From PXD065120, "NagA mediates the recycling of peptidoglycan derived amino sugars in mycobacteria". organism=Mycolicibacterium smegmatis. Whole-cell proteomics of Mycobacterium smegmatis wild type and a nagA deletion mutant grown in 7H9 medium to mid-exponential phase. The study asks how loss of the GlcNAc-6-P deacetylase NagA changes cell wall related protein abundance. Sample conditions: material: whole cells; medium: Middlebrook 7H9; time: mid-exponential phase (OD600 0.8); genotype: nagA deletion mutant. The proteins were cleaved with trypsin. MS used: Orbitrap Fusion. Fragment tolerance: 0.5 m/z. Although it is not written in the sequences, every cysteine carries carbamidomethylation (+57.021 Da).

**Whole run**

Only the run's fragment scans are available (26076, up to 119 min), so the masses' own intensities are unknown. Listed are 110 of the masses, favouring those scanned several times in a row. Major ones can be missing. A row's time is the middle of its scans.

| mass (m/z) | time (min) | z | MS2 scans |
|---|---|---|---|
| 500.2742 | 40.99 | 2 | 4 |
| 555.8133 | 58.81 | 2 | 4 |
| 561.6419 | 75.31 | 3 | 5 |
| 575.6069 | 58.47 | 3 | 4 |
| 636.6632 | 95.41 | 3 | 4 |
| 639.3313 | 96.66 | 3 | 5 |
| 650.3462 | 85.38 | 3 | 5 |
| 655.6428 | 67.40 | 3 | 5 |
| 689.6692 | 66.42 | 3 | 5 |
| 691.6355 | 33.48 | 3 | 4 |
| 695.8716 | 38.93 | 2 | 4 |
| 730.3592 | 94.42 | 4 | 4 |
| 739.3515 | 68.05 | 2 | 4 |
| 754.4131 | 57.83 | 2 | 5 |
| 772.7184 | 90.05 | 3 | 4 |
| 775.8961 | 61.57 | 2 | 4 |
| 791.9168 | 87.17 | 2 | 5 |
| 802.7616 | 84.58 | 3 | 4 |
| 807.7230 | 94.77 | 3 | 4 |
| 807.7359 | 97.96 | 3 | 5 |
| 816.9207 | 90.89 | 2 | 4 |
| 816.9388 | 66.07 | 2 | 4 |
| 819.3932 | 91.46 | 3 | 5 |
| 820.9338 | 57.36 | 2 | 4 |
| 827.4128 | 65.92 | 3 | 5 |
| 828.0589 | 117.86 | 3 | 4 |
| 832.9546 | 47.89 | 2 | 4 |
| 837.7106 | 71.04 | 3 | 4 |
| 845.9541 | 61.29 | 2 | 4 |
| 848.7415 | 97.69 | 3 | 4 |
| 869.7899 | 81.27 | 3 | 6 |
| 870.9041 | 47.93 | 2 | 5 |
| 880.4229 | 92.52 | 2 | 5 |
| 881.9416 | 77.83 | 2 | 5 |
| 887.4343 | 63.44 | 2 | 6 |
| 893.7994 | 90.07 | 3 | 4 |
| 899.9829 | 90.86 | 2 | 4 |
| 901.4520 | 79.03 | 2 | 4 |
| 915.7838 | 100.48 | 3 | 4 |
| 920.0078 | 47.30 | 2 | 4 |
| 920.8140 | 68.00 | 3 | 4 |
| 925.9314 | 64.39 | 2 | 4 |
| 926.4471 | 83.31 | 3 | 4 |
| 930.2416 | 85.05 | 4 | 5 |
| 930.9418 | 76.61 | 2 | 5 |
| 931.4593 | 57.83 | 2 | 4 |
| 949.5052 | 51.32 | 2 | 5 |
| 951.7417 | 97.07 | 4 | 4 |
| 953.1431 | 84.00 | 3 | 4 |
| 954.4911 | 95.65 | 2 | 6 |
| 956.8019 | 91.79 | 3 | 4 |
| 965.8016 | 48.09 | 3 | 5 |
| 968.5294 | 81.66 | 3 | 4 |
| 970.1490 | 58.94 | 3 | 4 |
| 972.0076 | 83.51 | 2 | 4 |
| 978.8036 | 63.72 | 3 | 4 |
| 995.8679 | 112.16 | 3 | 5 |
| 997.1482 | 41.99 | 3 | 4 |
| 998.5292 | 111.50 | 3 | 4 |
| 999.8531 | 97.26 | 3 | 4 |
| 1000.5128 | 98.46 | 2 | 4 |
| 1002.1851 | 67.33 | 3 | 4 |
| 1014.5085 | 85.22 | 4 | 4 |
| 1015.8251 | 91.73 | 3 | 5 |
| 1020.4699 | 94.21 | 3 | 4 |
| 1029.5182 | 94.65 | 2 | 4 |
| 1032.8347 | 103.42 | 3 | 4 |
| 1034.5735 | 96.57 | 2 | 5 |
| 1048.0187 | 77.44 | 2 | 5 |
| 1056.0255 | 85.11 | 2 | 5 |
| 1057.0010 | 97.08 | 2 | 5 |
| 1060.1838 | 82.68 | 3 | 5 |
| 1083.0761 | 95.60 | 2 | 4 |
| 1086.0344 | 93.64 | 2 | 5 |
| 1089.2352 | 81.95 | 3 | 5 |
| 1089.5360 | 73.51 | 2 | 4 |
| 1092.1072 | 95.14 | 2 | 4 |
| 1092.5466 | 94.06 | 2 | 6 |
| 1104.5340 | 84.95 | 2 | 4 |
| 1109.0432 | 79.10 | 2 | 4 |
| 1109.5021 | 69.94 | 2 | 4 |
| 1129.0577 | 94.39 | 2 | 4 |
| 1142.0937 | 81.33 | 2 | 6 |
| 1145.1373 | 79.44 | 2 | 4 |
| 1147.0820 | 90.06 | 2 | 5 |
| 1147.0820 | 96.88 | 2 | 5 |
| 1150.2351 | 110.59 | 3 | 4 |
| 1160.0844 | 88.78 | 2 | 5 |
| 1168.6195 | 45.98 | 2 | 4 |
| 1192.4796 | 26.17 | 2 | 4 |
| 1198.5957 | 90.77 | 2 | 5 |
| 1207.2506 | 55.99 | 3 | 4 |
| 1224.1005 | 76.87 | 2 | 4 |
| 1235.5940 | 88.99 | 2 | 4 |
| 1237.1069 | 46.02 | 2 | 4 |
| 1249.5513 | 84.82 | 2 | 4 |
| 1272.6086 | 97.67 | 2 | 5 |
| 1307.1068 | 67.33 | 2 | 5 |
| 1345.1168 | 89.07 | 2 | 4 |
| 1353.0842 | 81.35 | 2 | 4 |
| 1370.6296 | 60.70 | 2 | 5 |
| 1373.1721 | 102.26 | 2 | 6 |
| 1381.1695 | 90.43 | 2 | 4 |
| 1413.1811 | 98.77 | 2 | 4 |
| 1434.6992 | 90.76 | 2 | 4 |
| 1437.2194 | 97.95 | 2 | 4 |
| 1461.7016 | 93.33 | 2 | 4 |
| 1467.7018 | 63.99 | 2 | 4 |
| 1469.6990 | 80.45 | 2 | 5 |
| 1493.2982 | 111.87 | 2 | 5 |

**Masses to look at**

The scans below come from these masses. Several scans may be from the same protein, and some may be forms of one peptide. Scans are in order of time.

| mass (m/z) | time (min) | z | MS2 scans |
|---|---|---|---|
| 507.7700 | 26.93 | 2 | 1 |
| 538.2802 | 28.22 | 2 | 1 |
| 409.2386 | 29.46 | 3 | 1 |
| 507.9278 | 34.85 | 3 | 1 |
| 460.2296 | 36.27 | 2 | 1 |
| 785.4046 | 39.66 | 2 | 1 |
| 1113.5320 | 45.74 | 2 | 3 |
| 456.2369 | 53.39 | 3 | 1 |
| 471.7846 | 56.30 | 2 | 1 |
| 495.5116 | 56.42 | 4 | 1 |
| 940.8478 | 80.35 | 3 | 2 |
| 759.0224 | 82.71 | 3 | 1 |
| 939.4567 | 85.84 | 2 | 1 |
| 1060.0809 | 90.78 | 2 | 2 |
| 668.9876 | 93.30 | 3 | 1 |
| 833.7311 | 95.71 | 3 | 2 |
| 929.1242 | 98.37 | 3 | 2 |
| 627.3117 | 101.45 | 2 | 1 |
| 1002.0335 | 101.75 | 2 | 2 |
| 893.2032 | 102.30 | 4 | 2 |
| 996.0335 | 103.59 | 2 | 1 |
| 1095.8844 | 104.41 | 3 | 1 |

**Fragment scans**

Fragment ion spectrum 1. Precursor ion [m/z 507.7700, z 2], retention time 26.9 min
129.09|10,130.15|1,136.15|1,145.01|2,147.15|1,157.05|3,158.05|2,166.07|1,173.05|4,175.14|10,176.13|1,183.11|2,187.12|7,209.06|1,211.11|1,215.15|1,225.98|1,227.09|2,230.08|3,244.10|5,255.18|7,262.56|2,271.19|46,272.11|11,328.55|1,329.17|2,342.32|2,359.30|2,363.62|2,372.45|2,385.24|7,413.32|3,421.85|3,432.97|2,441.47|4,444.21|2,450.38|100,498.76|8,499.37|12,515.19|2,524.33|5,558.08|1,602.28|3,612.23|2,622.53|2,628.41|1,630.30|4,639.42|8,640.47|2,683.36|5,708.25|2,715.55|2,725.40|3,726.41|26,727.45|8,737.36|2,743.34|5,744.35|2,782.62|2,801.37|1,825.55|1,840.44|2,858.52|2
Labelled peaks:
145.01  a_2
157.05  y_1-H2O
173.05  b_2
175.14  y_1
244.10  a_3
255.18  y_2-NH3
271.19  y_4(2+)
272.11  b_3 or y_2
385.24  y_3
421.85  y_7(2+)
450.38  y_8(2+)
498.76  precursor-H2O(2+)
524.33  y_4-NH3
602.28  a_6
630.30  b_6
639.42  y_5-NH3
640.47  y_5-NH3+i
726.41  y_6-NH3 or b_7-NH3
First choice: DGVSDRLPR
Confidence: very high
Other possibilities: none close
Protein: Threonine synthase (thrC, A0R220)

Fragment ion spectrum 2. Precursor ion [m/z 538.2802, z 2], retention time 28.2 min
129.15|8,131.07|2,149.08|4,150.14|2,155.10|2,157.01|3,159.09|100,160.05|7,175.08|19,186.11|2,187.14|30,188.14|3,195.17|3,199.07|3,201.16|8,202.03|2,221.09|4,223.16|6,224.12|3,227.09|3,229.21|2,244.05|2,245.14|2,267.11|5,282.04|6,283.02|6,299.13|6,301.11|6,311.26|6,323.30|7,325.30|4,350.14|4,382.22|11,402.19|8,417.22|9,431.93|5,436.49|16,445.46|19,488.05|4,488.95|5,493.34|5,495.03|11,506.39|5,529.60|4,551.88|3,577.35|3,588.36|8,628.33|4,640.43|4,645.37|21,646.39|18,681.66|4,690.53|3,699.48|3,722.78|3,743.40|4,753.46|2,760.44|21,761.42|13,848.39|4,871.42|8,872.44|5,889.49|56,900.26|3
Labelled peaks:
175.08  y_1
187.14  b_2
402.19  y_3
436.49  y_7-H2O(2+)
445.46  y_7(2+)
495.03  y_8(2+)
588.36  y_4
628.33  y_5-NH3
645.37  y_5
743.40  y_6-NH3
760.44  y_6
761.42  y_6+i
871.42  y_7-H2O
889.49  y_7
First choice: SVEDGWVKR
Confidence: very high
Other possibilities: none close
Protein: Threonine synthase (thrC, A0R220)

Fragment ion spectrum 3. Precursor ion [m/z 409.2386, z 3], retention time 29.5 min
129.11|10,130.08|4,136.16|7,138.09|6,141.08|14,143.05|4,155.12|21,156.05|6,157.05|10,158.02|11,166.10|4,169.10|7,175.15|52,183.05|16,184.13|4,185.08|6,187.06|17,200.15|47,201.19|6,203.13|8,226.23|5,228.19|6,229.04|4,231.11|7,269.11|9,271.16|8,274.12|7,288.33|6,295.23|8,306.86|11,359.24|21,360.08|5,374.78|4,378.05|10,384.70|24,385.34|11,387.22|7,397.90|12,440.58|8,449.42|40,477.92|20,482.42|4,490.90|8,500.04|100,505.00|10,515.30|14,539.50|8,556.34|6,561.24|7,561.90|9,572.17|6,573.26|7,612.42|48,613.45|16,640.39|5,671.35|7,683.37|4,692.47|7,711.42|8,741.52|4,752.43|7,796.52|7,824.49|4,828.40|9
Labelled peaks:
157.05  y_1-H2O
158.02  y_1-NH3
175.15  y_1
200.15  a_2
228.19  b_2
271.16  y_2-NH3
288.33  y_2
306.86  y_6(2+)
359.24  y_3
360.08  y_3+i
384.70  b_7(2+) or y_7(2+)
449.42  y_8(2+)
500.04  y_9(2+)
515.30  y_5
556.34  y_10(2+)
612.42  y_6
613.45  y_6+i
711.42  b_6
First choice: NLTERPGVALR
Confidence: very high
Other possibilities: none close
Protein: Peptidase S9, prolyl oligopeptidase (MSMEG_4633, A0R158)

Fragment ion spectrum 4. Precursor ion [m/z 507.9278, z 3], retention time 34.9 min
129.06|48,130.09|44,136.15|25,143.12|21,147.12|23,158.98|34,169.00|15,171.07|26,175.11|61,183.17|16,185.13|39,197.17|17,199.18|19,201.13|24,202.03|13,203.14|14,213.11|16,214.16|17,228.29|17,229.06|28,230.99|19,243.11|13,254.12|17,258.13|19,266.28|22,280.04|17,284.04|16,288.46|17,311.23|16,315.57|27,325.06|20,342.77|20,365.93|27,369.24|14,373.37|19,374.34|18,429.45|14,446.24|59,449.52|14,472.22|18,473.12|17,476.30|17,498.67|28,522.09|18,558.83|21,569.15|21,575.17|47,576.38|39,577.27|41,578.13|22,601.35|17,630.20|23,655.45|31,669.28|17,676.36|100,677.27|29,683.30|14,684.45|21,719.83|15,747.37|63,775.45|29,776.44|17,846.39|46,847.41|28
Labelled peaks:
175.11  y_1
254.12  b_2-H2O
446.24  y_4
575.17  y_5
577.27  b_5
676.36  y_6
677.27  y_6+i
747.37  b_7
775.45  y_7
776.44  y_7+i
846.39  b_8 or y_8
First choice: DRGM(ox)TVAVTESLAR
Confidence: very high
Other possibilities: none close
Protein: Threonine synthase (thrC, A0R220)

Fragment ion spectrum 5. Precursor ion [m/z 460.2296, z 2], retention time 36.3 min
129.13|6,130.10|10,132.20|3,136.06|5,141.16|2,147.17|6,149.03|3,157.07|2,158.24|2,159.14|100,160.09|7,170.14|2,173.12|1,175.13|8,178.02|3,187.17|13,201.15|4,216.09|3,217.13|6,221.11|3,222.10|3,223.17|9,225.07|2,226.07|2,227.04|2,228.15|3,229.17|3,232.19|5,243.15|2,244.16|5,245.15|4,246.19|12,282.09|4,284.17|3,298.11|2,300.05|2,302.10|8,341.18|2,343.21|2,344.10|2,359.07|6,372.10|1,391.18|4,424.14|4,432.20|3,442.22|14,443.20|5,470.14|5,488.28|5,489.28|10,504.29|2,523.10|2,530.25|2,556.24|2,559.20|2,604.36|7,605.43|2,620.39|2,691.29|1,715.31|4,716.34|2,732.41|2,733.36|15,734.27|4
Relative to scan 2, the neutral mass is about 156.10 Da lighter. Recurring here: scan 2's b_2. Shifted by that mass: that scan's y_3 to 246.19 (y_2 here), y_5 to 489.28 (y_4 here), y_6 to 604.36 (y_5 here), y_7 to 733.36 (y_6 here).
Labelled peaks:
129.13  y_1-H2O
130.10  y_1-NH3
147.17  y_1
187.17  b_2
229.17  y_2-NH3
246.19  y_2
470.14  b_5-H2O
488.28  b_5
489.28  y_4
604.36  y_5
605.43  y_5+i
715.31  y_6-H2O
733.36  y_6
734.27  y_6+i
First choice: SVEDGWVK
Confidence: very high
Other possibilities: none close
Protein: Threonine synthase (thrC, A0R220)

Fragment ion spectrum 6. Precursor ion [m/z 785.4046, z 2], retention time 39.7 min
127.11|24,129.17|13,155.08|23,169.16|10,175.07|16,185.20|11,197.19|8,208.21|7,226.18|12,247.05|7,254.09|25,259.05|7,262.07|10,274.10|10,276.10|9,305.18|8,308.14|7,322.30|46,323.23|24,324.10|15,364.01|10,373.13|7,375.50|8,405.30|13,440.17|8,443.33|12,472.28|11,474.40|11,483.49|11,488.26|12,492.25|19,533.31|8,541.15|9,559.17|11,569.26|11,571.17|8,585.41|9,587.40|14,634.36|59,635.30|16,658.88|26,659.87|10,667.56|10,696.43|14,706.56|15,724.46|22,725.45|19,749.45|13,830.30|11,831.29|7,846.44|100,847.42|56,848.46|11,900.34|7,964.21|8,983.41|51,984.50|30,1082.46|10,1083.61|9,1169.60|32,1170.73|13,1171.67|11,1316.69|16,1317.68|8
Labelled peaks:
127.11  a_2
155.08  b_2
175.07  y_1
226.18  a_3
254.09  b_3
259.05  y_2-NH3
276.10  y_2
373.13  a_4
488.26  b_5
492.25  y_9(2+)
533.31  y_5
569.26  b_6-H2O
585.41  y_11(2+)
587.40  b_6
634.36  y_6
635.30  y_6+i
658.88  y_12(2+)
724.46  b_7
749.45  y_7
846.44  y_8
847.42  y_8+i
983.41  y_9
984.50  y_9+i
1082.46  y_10
1083.61  y_10+i
1169.60  y_11
1170.73  y_11+i
1316.69  y_12
1317.68  y_12+i
First choice: GPVFSVHPDTGTVTR
Confidence: very high
Other possibilities: none close
Protein: Peptidase S9, prolyl oligopeptidase (MSMEG_4633, A0R158)

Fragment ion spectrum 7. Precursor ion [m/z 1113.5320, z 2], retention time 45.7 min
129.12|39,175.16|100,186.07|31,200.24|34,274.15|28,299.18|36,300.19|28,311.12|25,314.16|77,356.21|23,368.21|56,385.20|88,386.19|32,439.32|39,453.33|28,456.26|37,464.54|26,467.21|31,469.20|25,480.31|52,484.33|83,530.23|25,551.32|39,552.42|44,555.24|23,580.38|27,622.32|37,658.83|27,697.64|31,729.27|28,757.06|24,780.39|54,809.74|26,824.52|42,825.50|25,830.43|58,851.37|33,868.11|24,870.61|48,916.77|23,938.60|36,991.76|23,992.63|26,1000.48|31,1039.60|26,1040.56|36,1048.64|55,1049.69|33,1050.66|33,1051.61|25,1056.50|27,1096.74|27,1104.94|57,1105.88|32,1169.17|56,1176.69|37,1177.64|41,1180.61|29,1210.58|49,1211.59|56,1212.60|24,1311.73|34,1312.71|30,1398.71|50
Labelled peaks:
175.16  y_1
186.07  b_2
299.18  y_3-H2O
314.16  b_3
368.21  b_4-NH3
385.20  b_4
386.19  b_4+i
456.26  a_5
467.21  b_5-NH3
480.31  y_4
484.33  b_5
551.32  y_5
580.38  b_6-NH3
622.32  y_6
780.39  y_8
851.37  y_9
938.60  y_10
1039.60  y_11
1056.50  b_11-NH3
1104.94  precursor-H2O(2+)
1210.58  y_13
1311.73  y_14
1312.71  y_14+i
1398.71  y_15
First choice: GQQAVLCASTGNTSASAAAYAAR
Confidence: very high
Other possibilities: none close
Protein: Threonine synthase (thrC, A0R220)

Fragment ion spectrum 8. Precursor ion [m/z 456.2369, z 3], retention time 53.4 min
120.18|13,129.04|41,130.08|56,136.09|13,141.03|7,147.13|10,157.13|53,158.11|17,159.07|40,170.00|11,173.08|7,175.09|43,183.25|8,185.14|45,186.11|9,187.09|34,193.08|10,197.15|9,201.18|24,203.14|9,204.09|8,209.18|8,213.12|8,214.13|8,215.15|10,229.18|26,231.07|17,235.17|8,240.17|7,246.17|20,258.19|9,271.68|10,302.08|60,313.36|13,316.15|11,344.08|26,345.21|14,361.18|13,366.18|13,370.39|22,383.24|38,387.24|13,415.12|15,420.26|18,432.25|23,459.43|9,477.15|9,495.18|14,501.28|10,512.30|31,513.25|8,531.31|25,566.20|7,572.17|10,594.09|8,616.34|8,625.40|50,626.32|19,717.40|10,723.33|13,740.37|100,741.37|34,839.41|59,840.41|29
Labelled peaks:
157.13  a_2 or y_1-H2O
175.09  y_1
185.14  b_2
229.18  y_2-NH3
246.17  y_2
313.36  y_5(2+)
366.18  y_3-NH3
383.24  y_3
387.24  a_4
415.12  b_4
420.26  y_7(2+)
512.30  y_4
513.25  y_4+i
625.40  y_5
626.32  y_5+i
723.33  y_6-NH3
740.37  y_6
741.37  y_6+i
839.41  y_7
840.41  y_7+i
First choice: LADDLVDLEHAR
Confidence: very high
Other possibilities: none close
Protein: Acyl-CoA dehydrogenase (MSMEG_6585, A0R6K9)

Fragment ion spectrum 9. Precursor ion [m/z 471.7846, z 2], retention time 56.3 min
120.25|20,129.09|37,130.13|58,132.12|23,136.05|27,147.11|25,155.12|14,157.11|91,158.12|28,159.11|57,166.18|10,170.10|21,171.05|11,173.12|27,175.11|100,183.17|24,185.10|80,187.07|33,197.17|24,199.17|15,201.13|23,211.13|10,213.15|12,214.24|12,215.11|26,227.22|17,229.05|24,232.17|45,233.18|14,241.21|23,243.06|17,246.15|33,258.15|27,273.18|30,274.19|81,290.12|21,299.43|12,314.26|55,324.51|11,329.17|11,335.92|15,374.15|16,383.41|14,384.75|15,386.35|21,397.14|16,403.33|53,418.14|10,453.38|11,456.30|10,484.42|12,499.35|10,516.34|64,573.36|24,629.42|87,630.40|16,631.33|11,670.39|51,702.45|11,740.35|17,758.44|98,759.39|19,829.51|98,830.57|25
Labelled peaks:
157.11  a_2
175.11  y_1
185.10  b_2
290.12  y_2
314.26  b_3
403.33  y_3
499.35  y_4-NH3
516.34  y_4
629.42  y_5
630.40  y_5+i
758.44  y_6
759.39  y_6+i
829.51  y_7
830.57  y_7+i
First choice: IAELILDR
Confidence: very high
Other possibilities: none close
Protein: Acyl-CoA dehydrogenase (MSMEG_6585, A0R6K9)

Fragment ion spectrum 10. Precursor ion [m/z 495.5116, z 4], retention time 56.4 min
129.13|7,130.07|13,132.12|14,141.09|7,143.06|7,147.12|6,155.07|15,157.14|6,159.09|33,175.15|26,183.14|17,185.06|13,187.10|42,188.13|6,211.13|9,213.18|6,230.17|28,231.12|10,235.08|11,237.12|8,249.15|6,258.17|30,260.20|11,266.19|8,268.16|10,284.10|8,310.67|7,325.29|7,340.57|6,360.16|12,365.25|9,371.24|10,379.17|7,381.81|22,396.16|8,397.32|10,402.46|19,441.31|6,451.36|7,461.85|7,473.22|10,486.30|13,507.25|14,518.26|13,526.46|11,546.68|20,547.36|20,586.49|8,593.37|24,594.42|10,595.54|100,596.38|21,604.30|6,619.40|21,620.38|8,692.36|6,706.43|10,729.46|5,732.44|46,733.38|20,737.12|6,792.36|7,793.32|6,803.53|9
Labelled peaks:
143.06  b_2
157.14  y_1-H2O
159.09  immonium W
175.15  y_1
379.17  b_4
461.85  y_7(2+)
473.22  b_9(2+)
507.25  b_5
518.26  y_8(2+)
546.68  y_9(2+)
595.54  y_10(2+)
604.30  b_6
737.12  y_12(2+)
First choice: AAVHQPWPGLIEAYRDR
Confidence: very high
Other possibilities: none close
Protein: Threonine synthase (thrC, A0R220)

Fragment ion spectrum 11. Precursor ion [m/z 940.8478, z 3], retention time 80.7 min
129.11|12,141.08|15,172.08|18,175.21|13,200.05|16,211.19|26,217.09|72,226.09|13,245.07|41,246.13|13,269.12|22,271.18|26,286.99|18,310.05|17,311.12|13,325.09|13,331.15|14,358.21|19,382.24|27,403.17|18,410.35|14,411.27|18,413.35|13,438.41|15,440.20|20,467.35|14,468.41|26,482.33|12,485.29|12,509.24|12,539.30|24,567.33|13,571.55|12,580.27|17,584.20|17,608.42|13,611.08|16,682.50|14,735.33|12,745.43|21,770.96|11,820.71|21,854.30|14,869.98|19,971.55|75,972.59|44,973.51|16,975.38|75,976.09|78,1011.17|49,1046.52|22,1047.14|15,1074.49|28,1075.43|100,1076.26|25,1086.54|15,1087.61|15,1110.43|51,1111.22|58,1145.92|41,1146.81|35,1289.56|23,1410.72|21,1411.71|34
Labelled peaks:
175.21  y_1
217.09  a_2
245.07  b_2
271.18  y_2-NH3
403.17  b_4
584.20  b_6-H2O
745.43  y_7
820.71  y_16(2+)
854.30  b_10-H2O
869.98  y_17(2+)
971.55  y_9
972.59  y_9+i
975.38  y_19(2+)
1046.52  y_21(2+)
1074.49  y_22(2+)
1086.54  y_10
1110.43  y_23(2+)
1145.92  y_24(2+) or b_24(2+)
1410.72  y_13 or b_16
First choice: MLGTQAAGAAPLVTGAPVKDPETIATAIR
Confidence: very high
Other possibilities: none close
Protein: Threonine synthase (thrC, A0R220)

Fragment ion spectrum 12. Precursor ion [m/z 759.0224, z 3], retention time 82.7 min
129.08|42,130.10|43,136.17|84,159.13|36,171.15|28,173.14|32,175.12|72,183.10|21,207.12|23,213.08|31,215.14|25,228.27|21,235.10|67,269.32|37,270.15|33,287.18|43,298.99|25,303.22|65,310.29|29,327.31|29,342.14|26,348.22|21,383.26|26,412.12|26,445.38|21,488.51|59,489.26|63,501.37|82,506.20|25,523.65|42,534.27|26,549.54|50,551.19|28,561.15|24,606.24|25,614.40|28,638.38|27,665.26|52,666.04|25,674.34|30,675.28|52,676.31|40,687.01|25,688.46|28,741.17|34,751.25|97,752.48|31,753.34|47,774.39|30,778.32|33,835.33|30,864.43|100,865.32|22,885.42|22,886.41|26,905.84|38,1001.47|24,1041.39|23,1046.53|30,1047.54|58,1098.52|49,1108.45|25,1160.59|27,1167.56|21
Labelled peaks:
159.13  immonium W
175.12  y_1
287.18  a_2
303.22  y_3
412.12  b_3-H2O
489.26  y_5
501.37  y_9(2+)
606.24  y_11(2+)
665.26  b_5-NH3
741.17  y_14(2+)
751.25  y_7
753.34  precursor-H2O(3+)
778.32  b_6-NH3
835.33  b_7-NH3
864.43  y_8
865.32  y_8+i
1001.47  y_9
1098.52  y_10
First choice: QWDHDLGPDLPHLFDADGAR
Confidence: high
Other possibilities: none close
Protein: Peptidase S9, prolyl oligopeptidase (MSMEG_4633, A0R158)

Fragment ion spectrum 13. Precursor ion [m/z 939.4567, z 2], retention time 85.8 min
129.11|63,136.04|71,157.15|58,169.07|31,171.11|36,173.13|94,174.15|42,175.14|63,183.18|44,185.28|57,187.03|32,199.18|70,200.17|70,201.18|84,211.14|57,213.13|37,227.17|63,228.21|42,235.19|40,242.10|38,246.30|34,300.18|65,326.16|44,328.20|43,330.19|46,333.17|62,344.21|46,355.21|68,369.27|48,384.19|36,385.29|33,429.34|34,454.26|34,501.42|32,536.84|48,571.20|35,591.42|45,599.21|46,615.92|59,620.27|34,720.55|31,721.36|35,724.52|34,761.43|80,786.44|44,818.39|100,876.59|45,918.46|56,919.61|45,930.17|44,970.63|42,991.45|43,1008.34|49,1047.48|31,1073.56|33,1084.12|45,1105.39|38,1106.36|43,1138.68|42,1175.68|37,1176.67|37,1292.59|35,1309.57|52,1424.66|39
Labelled peaks:
157.15  y_1-H2O
175.14  y_1
199.18  a_2
227.17  b_2
246.30  y_2
355.21  b_3
454.26  b_4
761.43  y_6
930.17  precursor-H2O(2+)
991.45  y_8
1138.68  y_9
1309.57  y_11
1424.66  y_12
First choice: IIQVDGNFDDCLELAR
Confidence: very high
Other possibilities: none close
Protein: Threonine synthase (thrC, A0R220)

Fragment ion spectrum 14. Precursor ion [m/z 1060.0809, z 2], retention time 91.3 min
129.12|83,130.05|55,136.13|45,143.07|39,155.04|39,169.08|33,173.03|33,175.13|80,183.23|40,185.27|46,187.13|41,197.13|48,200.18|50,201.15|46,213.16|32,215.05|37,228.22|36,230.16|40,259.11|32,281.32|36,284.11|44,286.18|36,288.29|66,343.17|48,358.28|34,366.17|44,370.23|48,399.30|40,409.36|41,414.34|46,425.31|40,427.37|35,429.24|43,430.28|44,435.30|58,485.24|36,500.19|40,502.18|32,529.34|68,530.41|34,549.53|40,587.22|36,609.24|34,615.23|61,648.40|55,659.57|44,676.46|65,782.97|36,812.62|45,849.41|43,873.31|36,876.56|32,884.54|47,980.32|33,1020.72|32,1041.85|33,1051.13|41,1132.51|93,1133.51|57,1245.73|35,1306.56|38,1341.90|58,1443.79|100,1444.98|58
Labelled peaks:
136.13  immonium Y
175.13  y_1
343.17  b_3
414.34  b_4
435.30  y_3
529.34  b_5
648.40  y_5
676.46  b_6
849.41  y_7
1051.13  precursor-H2O(2+)
1132.51  y_10
1133.51  y_10+i
1245.73  y_11
1443.79  y_13
1444.98  y_13+i
First choice: KLTADFPTIALVNSVNPYR
Confidence: very high
Other possibilities: none close
Protein: Threonine synthase (thrC, A0R220)

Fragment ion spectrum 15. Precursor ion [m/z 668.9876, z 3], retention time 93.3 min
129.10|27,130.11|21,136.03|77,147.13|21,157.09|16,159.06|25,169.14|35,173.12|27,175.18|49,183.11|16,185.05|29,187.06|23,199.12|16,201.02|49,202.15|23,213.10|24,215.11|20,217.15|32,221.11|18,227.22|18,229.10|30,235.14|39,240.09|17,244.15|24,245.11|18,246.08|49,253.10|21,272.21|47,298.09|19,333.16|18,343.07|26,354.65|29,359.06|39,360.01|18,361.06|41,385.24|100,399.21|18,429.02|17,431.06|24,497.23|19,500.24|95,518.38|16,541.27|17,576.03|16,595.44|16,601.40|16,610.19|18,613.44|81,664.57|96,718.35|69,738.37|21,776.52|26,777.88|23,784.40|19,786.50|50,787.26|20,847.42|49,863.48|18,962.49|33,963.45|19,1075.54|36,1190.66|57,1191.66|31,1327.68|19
Labelled peaks:
136.03  immonium Y
157.09  y_1-H2O
175.18  y_1
229.10  b_2-NH3
246.08  b_2
272.21  y_2
333.16  b_3
385.24  y_3
500.24  y_4
613.44  y_5
664.57  y_11(2+)
776.52  y_6
786.50  y_13(2+)
847.42  y_7
962.49  y_8
963.45  y_8+i
1075.54  y_9
1190.66  y_10
1191.66  y_10+i
1327.68  y_11
First choice: MNSTPFHDLDAYLDLPR
Confidence: very high
Other possibilities: none close
Protein: Peptidase S9, prolyl oligopeptidase (MSMEG_4633, A0R158)

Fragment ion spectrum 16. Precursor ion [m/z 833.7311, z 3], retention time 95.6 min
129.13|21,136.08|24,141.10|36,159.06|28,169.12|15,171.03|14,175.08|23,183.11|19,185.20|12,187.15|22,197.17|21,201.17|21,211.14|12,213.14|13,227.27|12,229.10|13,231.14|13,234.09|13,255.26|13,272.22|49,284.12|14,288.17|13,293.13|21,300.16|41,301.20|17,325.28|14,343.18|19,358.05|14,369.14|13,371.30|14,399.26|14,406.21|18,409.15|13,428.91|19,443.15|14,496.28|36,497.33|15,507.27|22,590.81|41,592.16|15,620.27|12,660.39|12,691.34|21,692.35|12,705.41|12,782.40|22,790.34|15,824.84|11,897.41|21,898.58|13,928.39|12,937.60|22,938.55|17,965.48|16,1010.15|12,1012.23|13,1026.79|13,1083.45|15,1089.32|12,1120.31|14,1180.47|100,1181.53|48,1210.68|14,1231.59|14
Labelled peaks:
136.08  immonium Y
159.06  immonium W
175.08  y_1
272.22  a_2
300.16  b_2
409.15  y_3
496.28  y_4
497.33  y_4+i
590.81  y_11(2+)
660.39  b_11(2+)
705.41  b_5
782.40  y_7
897.41  y_8
898.58  y_8+i
1010.15  y_19-H2O(2+)
1083.45  y_10
1180.47  y_11
1181.53  y_11+i
First choice: LWYELLTESALPADDNGDSPHR
Confidence: very high
Other possibilities: none close
Protein: Peptidase S9, prolyl oligopeptidase (MSMEG_4633, A0R158)

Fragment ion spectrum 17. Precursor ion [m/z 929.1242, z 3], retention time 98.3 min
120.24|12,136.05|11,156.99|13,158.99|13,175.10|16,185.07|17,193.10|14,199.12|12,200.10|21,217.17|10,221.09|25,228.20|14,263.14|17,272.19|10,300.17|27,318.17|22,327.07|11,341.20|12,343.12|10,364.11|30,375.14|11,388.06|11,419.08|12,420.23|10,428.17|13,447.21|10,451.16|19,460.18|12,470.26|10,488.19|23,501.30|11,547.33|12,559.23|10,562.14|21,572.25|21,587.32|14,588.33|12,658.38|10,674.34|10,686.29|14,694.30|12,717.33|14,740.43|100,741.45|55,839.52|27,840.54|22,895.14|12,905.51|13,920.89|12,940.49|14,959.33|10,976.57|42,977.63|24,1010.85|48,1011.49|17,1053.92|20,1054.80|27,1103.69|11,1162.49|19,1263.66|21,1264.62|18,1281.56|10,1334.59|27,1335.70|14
Labelled peaks:
120.24  immonium F
158.99  immonium W
175.10  y_1
199.12  b_2-H2O
217.17  b_2
300.17  b_3-H2O
318.17  b_3
447.21  b_4-H2O
562.14  b_5-H2O
572.25  y_6
674.34  y_20(3+)
717.33  y_14(2+) or b_14-H2O(2+)
740.43  y_8
741.45  y_8+i
839.52  y_9
905.51  b_17(2+)
976.57  y_10
977.63  y_10+i
1010.85  y_20(2+)
1053.92  y_21(2+)
1103.69  y_22(2+)
1162.49  y_11
1263.66  y_12
1264.62  y_12+i
1334.59  b_13-H2O or y_13
First choice: ESTFDVSPDGAFVVATWHVPAPGAATR
Confidence: very high
Other possibilities: none close
Protein: Peptidase S9, prolyl oligopeptidase (MSMEG_4633, A0R158)

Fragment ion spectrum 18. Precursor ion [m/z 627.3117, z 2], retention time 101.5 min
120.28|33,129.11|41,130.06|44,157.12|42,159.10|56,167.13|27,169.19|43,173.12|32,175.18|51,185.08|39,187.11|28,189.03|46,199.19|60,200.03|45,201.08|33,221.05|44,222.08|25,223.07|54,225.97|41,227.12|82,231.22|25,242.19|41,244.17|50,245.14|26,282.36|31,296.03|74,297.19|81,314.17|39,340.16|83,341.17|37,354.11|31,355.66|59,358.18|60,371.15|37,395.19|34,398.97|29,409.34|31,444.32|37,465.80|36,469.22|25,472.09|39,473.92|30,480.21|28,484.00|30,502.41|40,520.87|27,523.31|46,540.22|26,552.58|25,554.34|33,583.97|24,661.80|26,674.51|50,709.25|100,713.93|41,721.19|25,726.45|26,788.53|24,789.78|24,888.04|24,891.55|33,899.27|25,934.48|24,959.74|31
Labelled peaks:
159.10  immonium W
189.03  y_2
225.97  b_2-H2O
244.17  b_2
540.22  b_5
726.45  b_6
934.48  b_8-H2O
First choice: NEPAQWPELLG
Confidence: very high
Other possibilities: none close
Protein: Peptidase S9, prolyl oligopeptidase (MSMEG_4633, A0R158)

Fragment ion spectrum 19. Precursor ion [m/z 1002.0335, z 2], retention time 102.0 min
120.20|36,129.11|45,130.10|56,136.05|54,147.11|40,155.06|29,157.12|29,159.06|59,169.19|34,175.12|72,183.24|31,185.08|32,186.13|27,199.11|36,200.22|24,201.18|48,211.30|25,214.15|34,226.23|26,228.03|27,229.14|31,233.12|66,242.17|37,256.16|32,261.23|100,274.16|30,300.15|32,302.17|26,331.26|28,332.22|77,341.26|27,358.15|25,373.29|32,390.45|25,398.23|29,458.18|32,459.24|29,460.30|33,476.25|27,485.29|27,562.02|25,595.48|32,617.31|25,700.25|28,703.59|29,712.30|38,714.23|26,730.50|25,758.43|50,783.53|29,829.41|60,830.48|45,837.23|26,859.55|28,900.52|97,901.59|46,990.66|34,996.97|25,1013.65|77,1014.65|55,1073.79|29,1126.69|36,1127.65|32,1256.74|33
Labelled peaks:
136.05  immonium Y
157.12  y_1-H2O
175.12  y_1
233.12  a_2
261.23  b_2
332.22  b_3
458.18  y_4
476.25  a_5
595.48  y_5
730.50  b_7-H2O
758.43  y_6
829.41  y_7
900.52  y_8
901.59  y_8+i
1013.65  y_9
1014.65  y_9+i
1126.69  y_10
1127.65  y_10+i
First choice: FLAATDEEILAAYHLVAR
Confidence: very high
Other possibilities: none close
Protein: Threonine synthase (thrC, A0R220)

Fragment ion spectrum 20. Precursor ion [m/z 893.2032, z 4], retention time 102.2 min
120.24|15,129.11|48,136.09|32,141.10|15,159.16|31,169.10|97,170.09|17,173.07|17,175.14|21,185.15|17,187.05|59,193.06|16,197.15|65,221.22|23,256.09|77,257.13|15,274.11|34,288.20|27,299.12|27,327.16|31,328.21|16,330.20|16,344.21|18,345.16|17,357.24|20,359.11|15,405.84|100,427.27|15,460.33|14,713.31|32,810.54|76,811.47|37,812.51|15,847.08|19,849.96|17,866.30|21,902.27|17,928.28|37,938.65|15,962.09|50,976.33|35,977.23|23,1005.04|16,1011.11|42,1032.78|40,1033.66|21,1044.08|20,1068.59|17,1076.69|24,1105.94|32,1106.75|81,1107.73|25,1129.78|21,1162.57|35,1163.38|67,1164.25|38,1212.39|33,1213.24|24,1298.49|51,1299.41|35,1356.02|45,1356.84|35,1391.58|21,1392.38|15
Labelled peaks:
120.24  immonium F
159.16  immonium W
169.10  b_2-H2O
175.14  y_1
187.05  b_2
256.09  b_3-H2O
274.11  b_3
327.16  b_4-H2O
344.21  y_2-NH3
357.24  y_6(2+)
405.84  y_7(2+)
713.31  y_6
810.54  y_7
811.47  y_7+i
847.08  y_22(3+)
928.28  y_25(3+)
938.65  y_8
976.33  y_17(2+)
1032.78  y_18(2+)
1105.94  y_19(2+)
1162.57  y_20(2+)
1212.39  y_21(2+)
1298.49  y_23(2+)
1356.02  y_24(2+)
1391.58  y_25(2+)
First choice: GESAPVFTADGDVLFLAVRPTEDDEKPPAALWR
Confidence: very high
Other possibilities: none close
Protein: Peptidase S9, prolyl oligopeptidase (MSMEG_4633, A0R158)

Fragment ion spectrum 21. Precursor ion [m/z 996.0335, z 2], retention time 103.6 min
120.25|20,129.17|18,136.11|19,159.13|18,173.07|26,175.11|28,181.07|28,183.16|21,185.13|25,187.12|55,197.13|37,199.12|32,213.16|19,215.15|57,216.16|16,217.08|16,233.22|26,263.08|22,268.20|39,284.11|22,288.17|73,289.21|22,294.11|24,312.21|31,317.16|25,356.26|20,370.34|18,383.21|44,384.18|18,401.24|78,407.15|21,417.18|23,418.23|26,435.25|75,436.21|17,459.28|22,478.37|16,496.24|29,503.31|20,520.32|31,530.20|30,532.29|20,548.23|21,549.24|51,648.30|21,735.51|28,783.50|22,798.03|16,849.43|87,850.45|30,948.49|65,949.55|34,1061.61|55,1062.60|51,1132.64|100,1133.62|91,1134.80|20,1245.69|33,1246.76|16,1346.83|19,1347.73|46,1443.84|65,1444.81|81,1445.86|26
Relative to scan 14, the neutral mass is about 128.09 Da lighter. Recurring here: that scan's y_1, y_3, y_5, y_7, y_10, y_11 and y_13. Shifted by that mass: that scan's b_3 to 215.15 (b_2 here), b_5 to 401.24 (b_4 here), b_6 to 548.23 (b_5 here).
Labelled peaks:
120.25  immonium F
136.11  immonium Y
175.11  y_1
187.12  a_2
197.13  b_2-H2O
215.15  b_2
268.20  b_3-H2O
383.21  b_4-H2O
401.24  b_4
417.18  y_3-H2O
418.23  y_3-NH3
435.25  y_3
436.21  y_3+i
520.32  a_5
530.20  b_5-H2O
532.29  y_4-NH3
548.23  b_5
549.24  y_4
648.30  y_5
735.51  y_6
849.43  y_7
850.45  y_7+i
948.49  y_8
949.55  y_8+i
1061.61  y_9
1132.64  y_10
1133.62  y_10+i
1245.69  y_11
1246.76  y_11+i
1346.83  y_12
1443.84  y_13
First choice: LTADFPTIALVNSVNPYR
Confidence: very high
Other possibilities: none close
Protein: Threonine synthase (thrC, A0R220)

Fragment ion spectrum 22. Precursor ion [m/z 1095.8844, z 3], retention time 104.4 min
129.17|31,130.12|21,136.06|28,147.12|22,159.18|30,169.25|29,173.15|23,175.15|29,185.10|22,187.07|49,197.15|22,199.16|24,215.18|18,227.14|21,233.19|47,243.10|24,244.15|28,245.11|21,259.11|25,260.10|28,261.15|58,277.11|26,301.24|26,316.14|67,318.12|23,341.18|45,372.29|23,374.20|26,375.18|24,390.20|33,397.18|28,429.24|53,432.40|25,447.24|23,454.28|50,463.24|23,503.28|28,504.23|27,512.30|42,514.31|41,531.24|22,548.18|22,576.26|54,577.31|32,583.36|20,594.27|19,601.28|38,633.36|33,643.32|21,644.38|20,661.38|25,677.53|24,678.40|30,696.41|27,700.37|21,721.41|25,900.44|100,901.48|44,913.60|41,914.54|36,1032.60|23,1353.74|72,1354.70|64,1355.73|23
Labelled peaks:
129.17  y_1-H2O
136.06  immonium Y
147.12  y_1
301.24  b_6(2+)
432.40  y_4
503.28  y_5
512.30  b_5-H2O
583.36  b_6-H2O
601.28  b_6
661.38  y_7
700.37  b_7
1032.60  y_11
First choice: SAAYHAVWALADGSDDPALAASIAQATASAALTK
Confidence: low
Other possibilities: none close
Protein: Acyl-CoA dehydrogenase (MSMEG_6585, A0R6K9), if the peptide is right

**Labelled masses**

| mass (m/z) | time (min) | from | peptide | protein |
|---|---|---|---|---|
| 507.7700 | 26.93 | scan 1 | DGVSDRLPR | thrC |
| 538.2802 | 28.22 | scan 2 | SVEDGWVKR | thrC |
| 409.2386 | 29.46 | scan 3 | NLTERPGVALR | Peptidase S9, prolyl oligopeptidase (A0R158) |
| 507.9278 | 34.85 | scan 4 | DRGM(ox)TVAVTESLAR | thrC |
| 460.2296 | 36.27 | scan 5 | SVEDGWVK | thrC |
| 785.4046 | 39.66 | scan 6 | GPVFSVHPDTGTVTR | Peptidase S9, prolyl oligopeptidase (A0R158) |
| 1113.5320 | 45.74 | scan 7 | GQQAVLCASTGNTSASAAAYAAR | thrC |
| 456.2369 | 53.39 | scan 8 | LADDLVDLEHAR | Acyl-CoA dehydrogenase (A0R6K9) |
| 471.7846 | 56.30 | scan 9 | IAELILDR | Acyl-CoA dehydrogenase (A0R6K9) |
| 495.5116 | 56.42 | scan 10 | AAVHQPWPGLIEAYRDR | thrC |
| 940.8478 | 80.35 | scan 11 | MLGTQAAGAAPLVTGAPVKDPETIATAIR | thrC |
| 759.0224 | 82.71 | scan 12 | QWDHDLGPDLPHLFDADGAR | Peptidase S9, prolyl oligopeptidase (A0R158) |
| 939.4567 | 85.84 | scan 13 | IIQVDGNFDDCLELAR | thrC |
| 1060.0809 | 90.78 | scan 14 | KLTADFPTIALVNSVNPYR | thrC |
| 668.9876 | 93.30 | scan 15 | MNSTPFHDLDAYLDLPR | Peptidase S9, prolyl oligopeptidase (A0R158) |
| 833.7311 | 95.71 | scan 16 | LWYELLTESALPADDNGDSPHR | Peptidase S9, prolyl oligopeptidase (A0R158) |
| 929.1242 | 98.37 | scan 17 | ESTFDVSPDGAFVVATWHVPAPGAATR | Peptidase S9, prolyl oligopeptidase (A0R158) |
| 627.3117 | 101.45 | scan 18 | NEPAQWPELLG | Peptidase S9, prolyl oligopeptidase (A0R158) |
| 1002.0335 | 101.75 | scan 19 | FLAATDEEILAAYHLVAR | thrC |
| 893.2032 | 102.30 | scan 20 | GESAPVFTADGDVLFLAVRPTEDDEKPPAALWR | Peptidase S9, prolyl oligopeptidase (A0R158) |
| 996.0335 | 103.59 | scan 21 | LTADFPTIALVNSVNPYR | thrC |
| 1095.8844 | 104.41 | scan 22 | SAAYHAVWALADGSDDPALAASIAQATASAALTK (uncertain) | Acyl-CoA dehydrogenase (A0R6K9), if the peptide is right |

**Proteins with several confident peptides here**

- Scans 1, 2, 4, 5, 7, 10, 11, 13, 14, 19 and 21: 11 peptides of Threonine synthase (thrC, A0R220). These scans cover residues 6-22, 70-106, 135-169, 214-251, 272-289 and 309-317 of its 360 residues.
- Scans 3, 6, 12, 15, 16, 17, 18 and 20: 8 peptides of Peptidase S9, prolyl oligopeptidase (MSMEG_4633, A0R158). These scans cover residues 1-17, 68-100, 170-227, 329-343, 598-619 and 653-663 of its 663 residues.
- Scans 8 and 9: 2 peptides of Acyl-CoA dehydrogenase (MSMEG_6585, A0R6K9). These scans cover residues 308-319 and 397-404 of its 423 residues. Scan 22 may belong here too.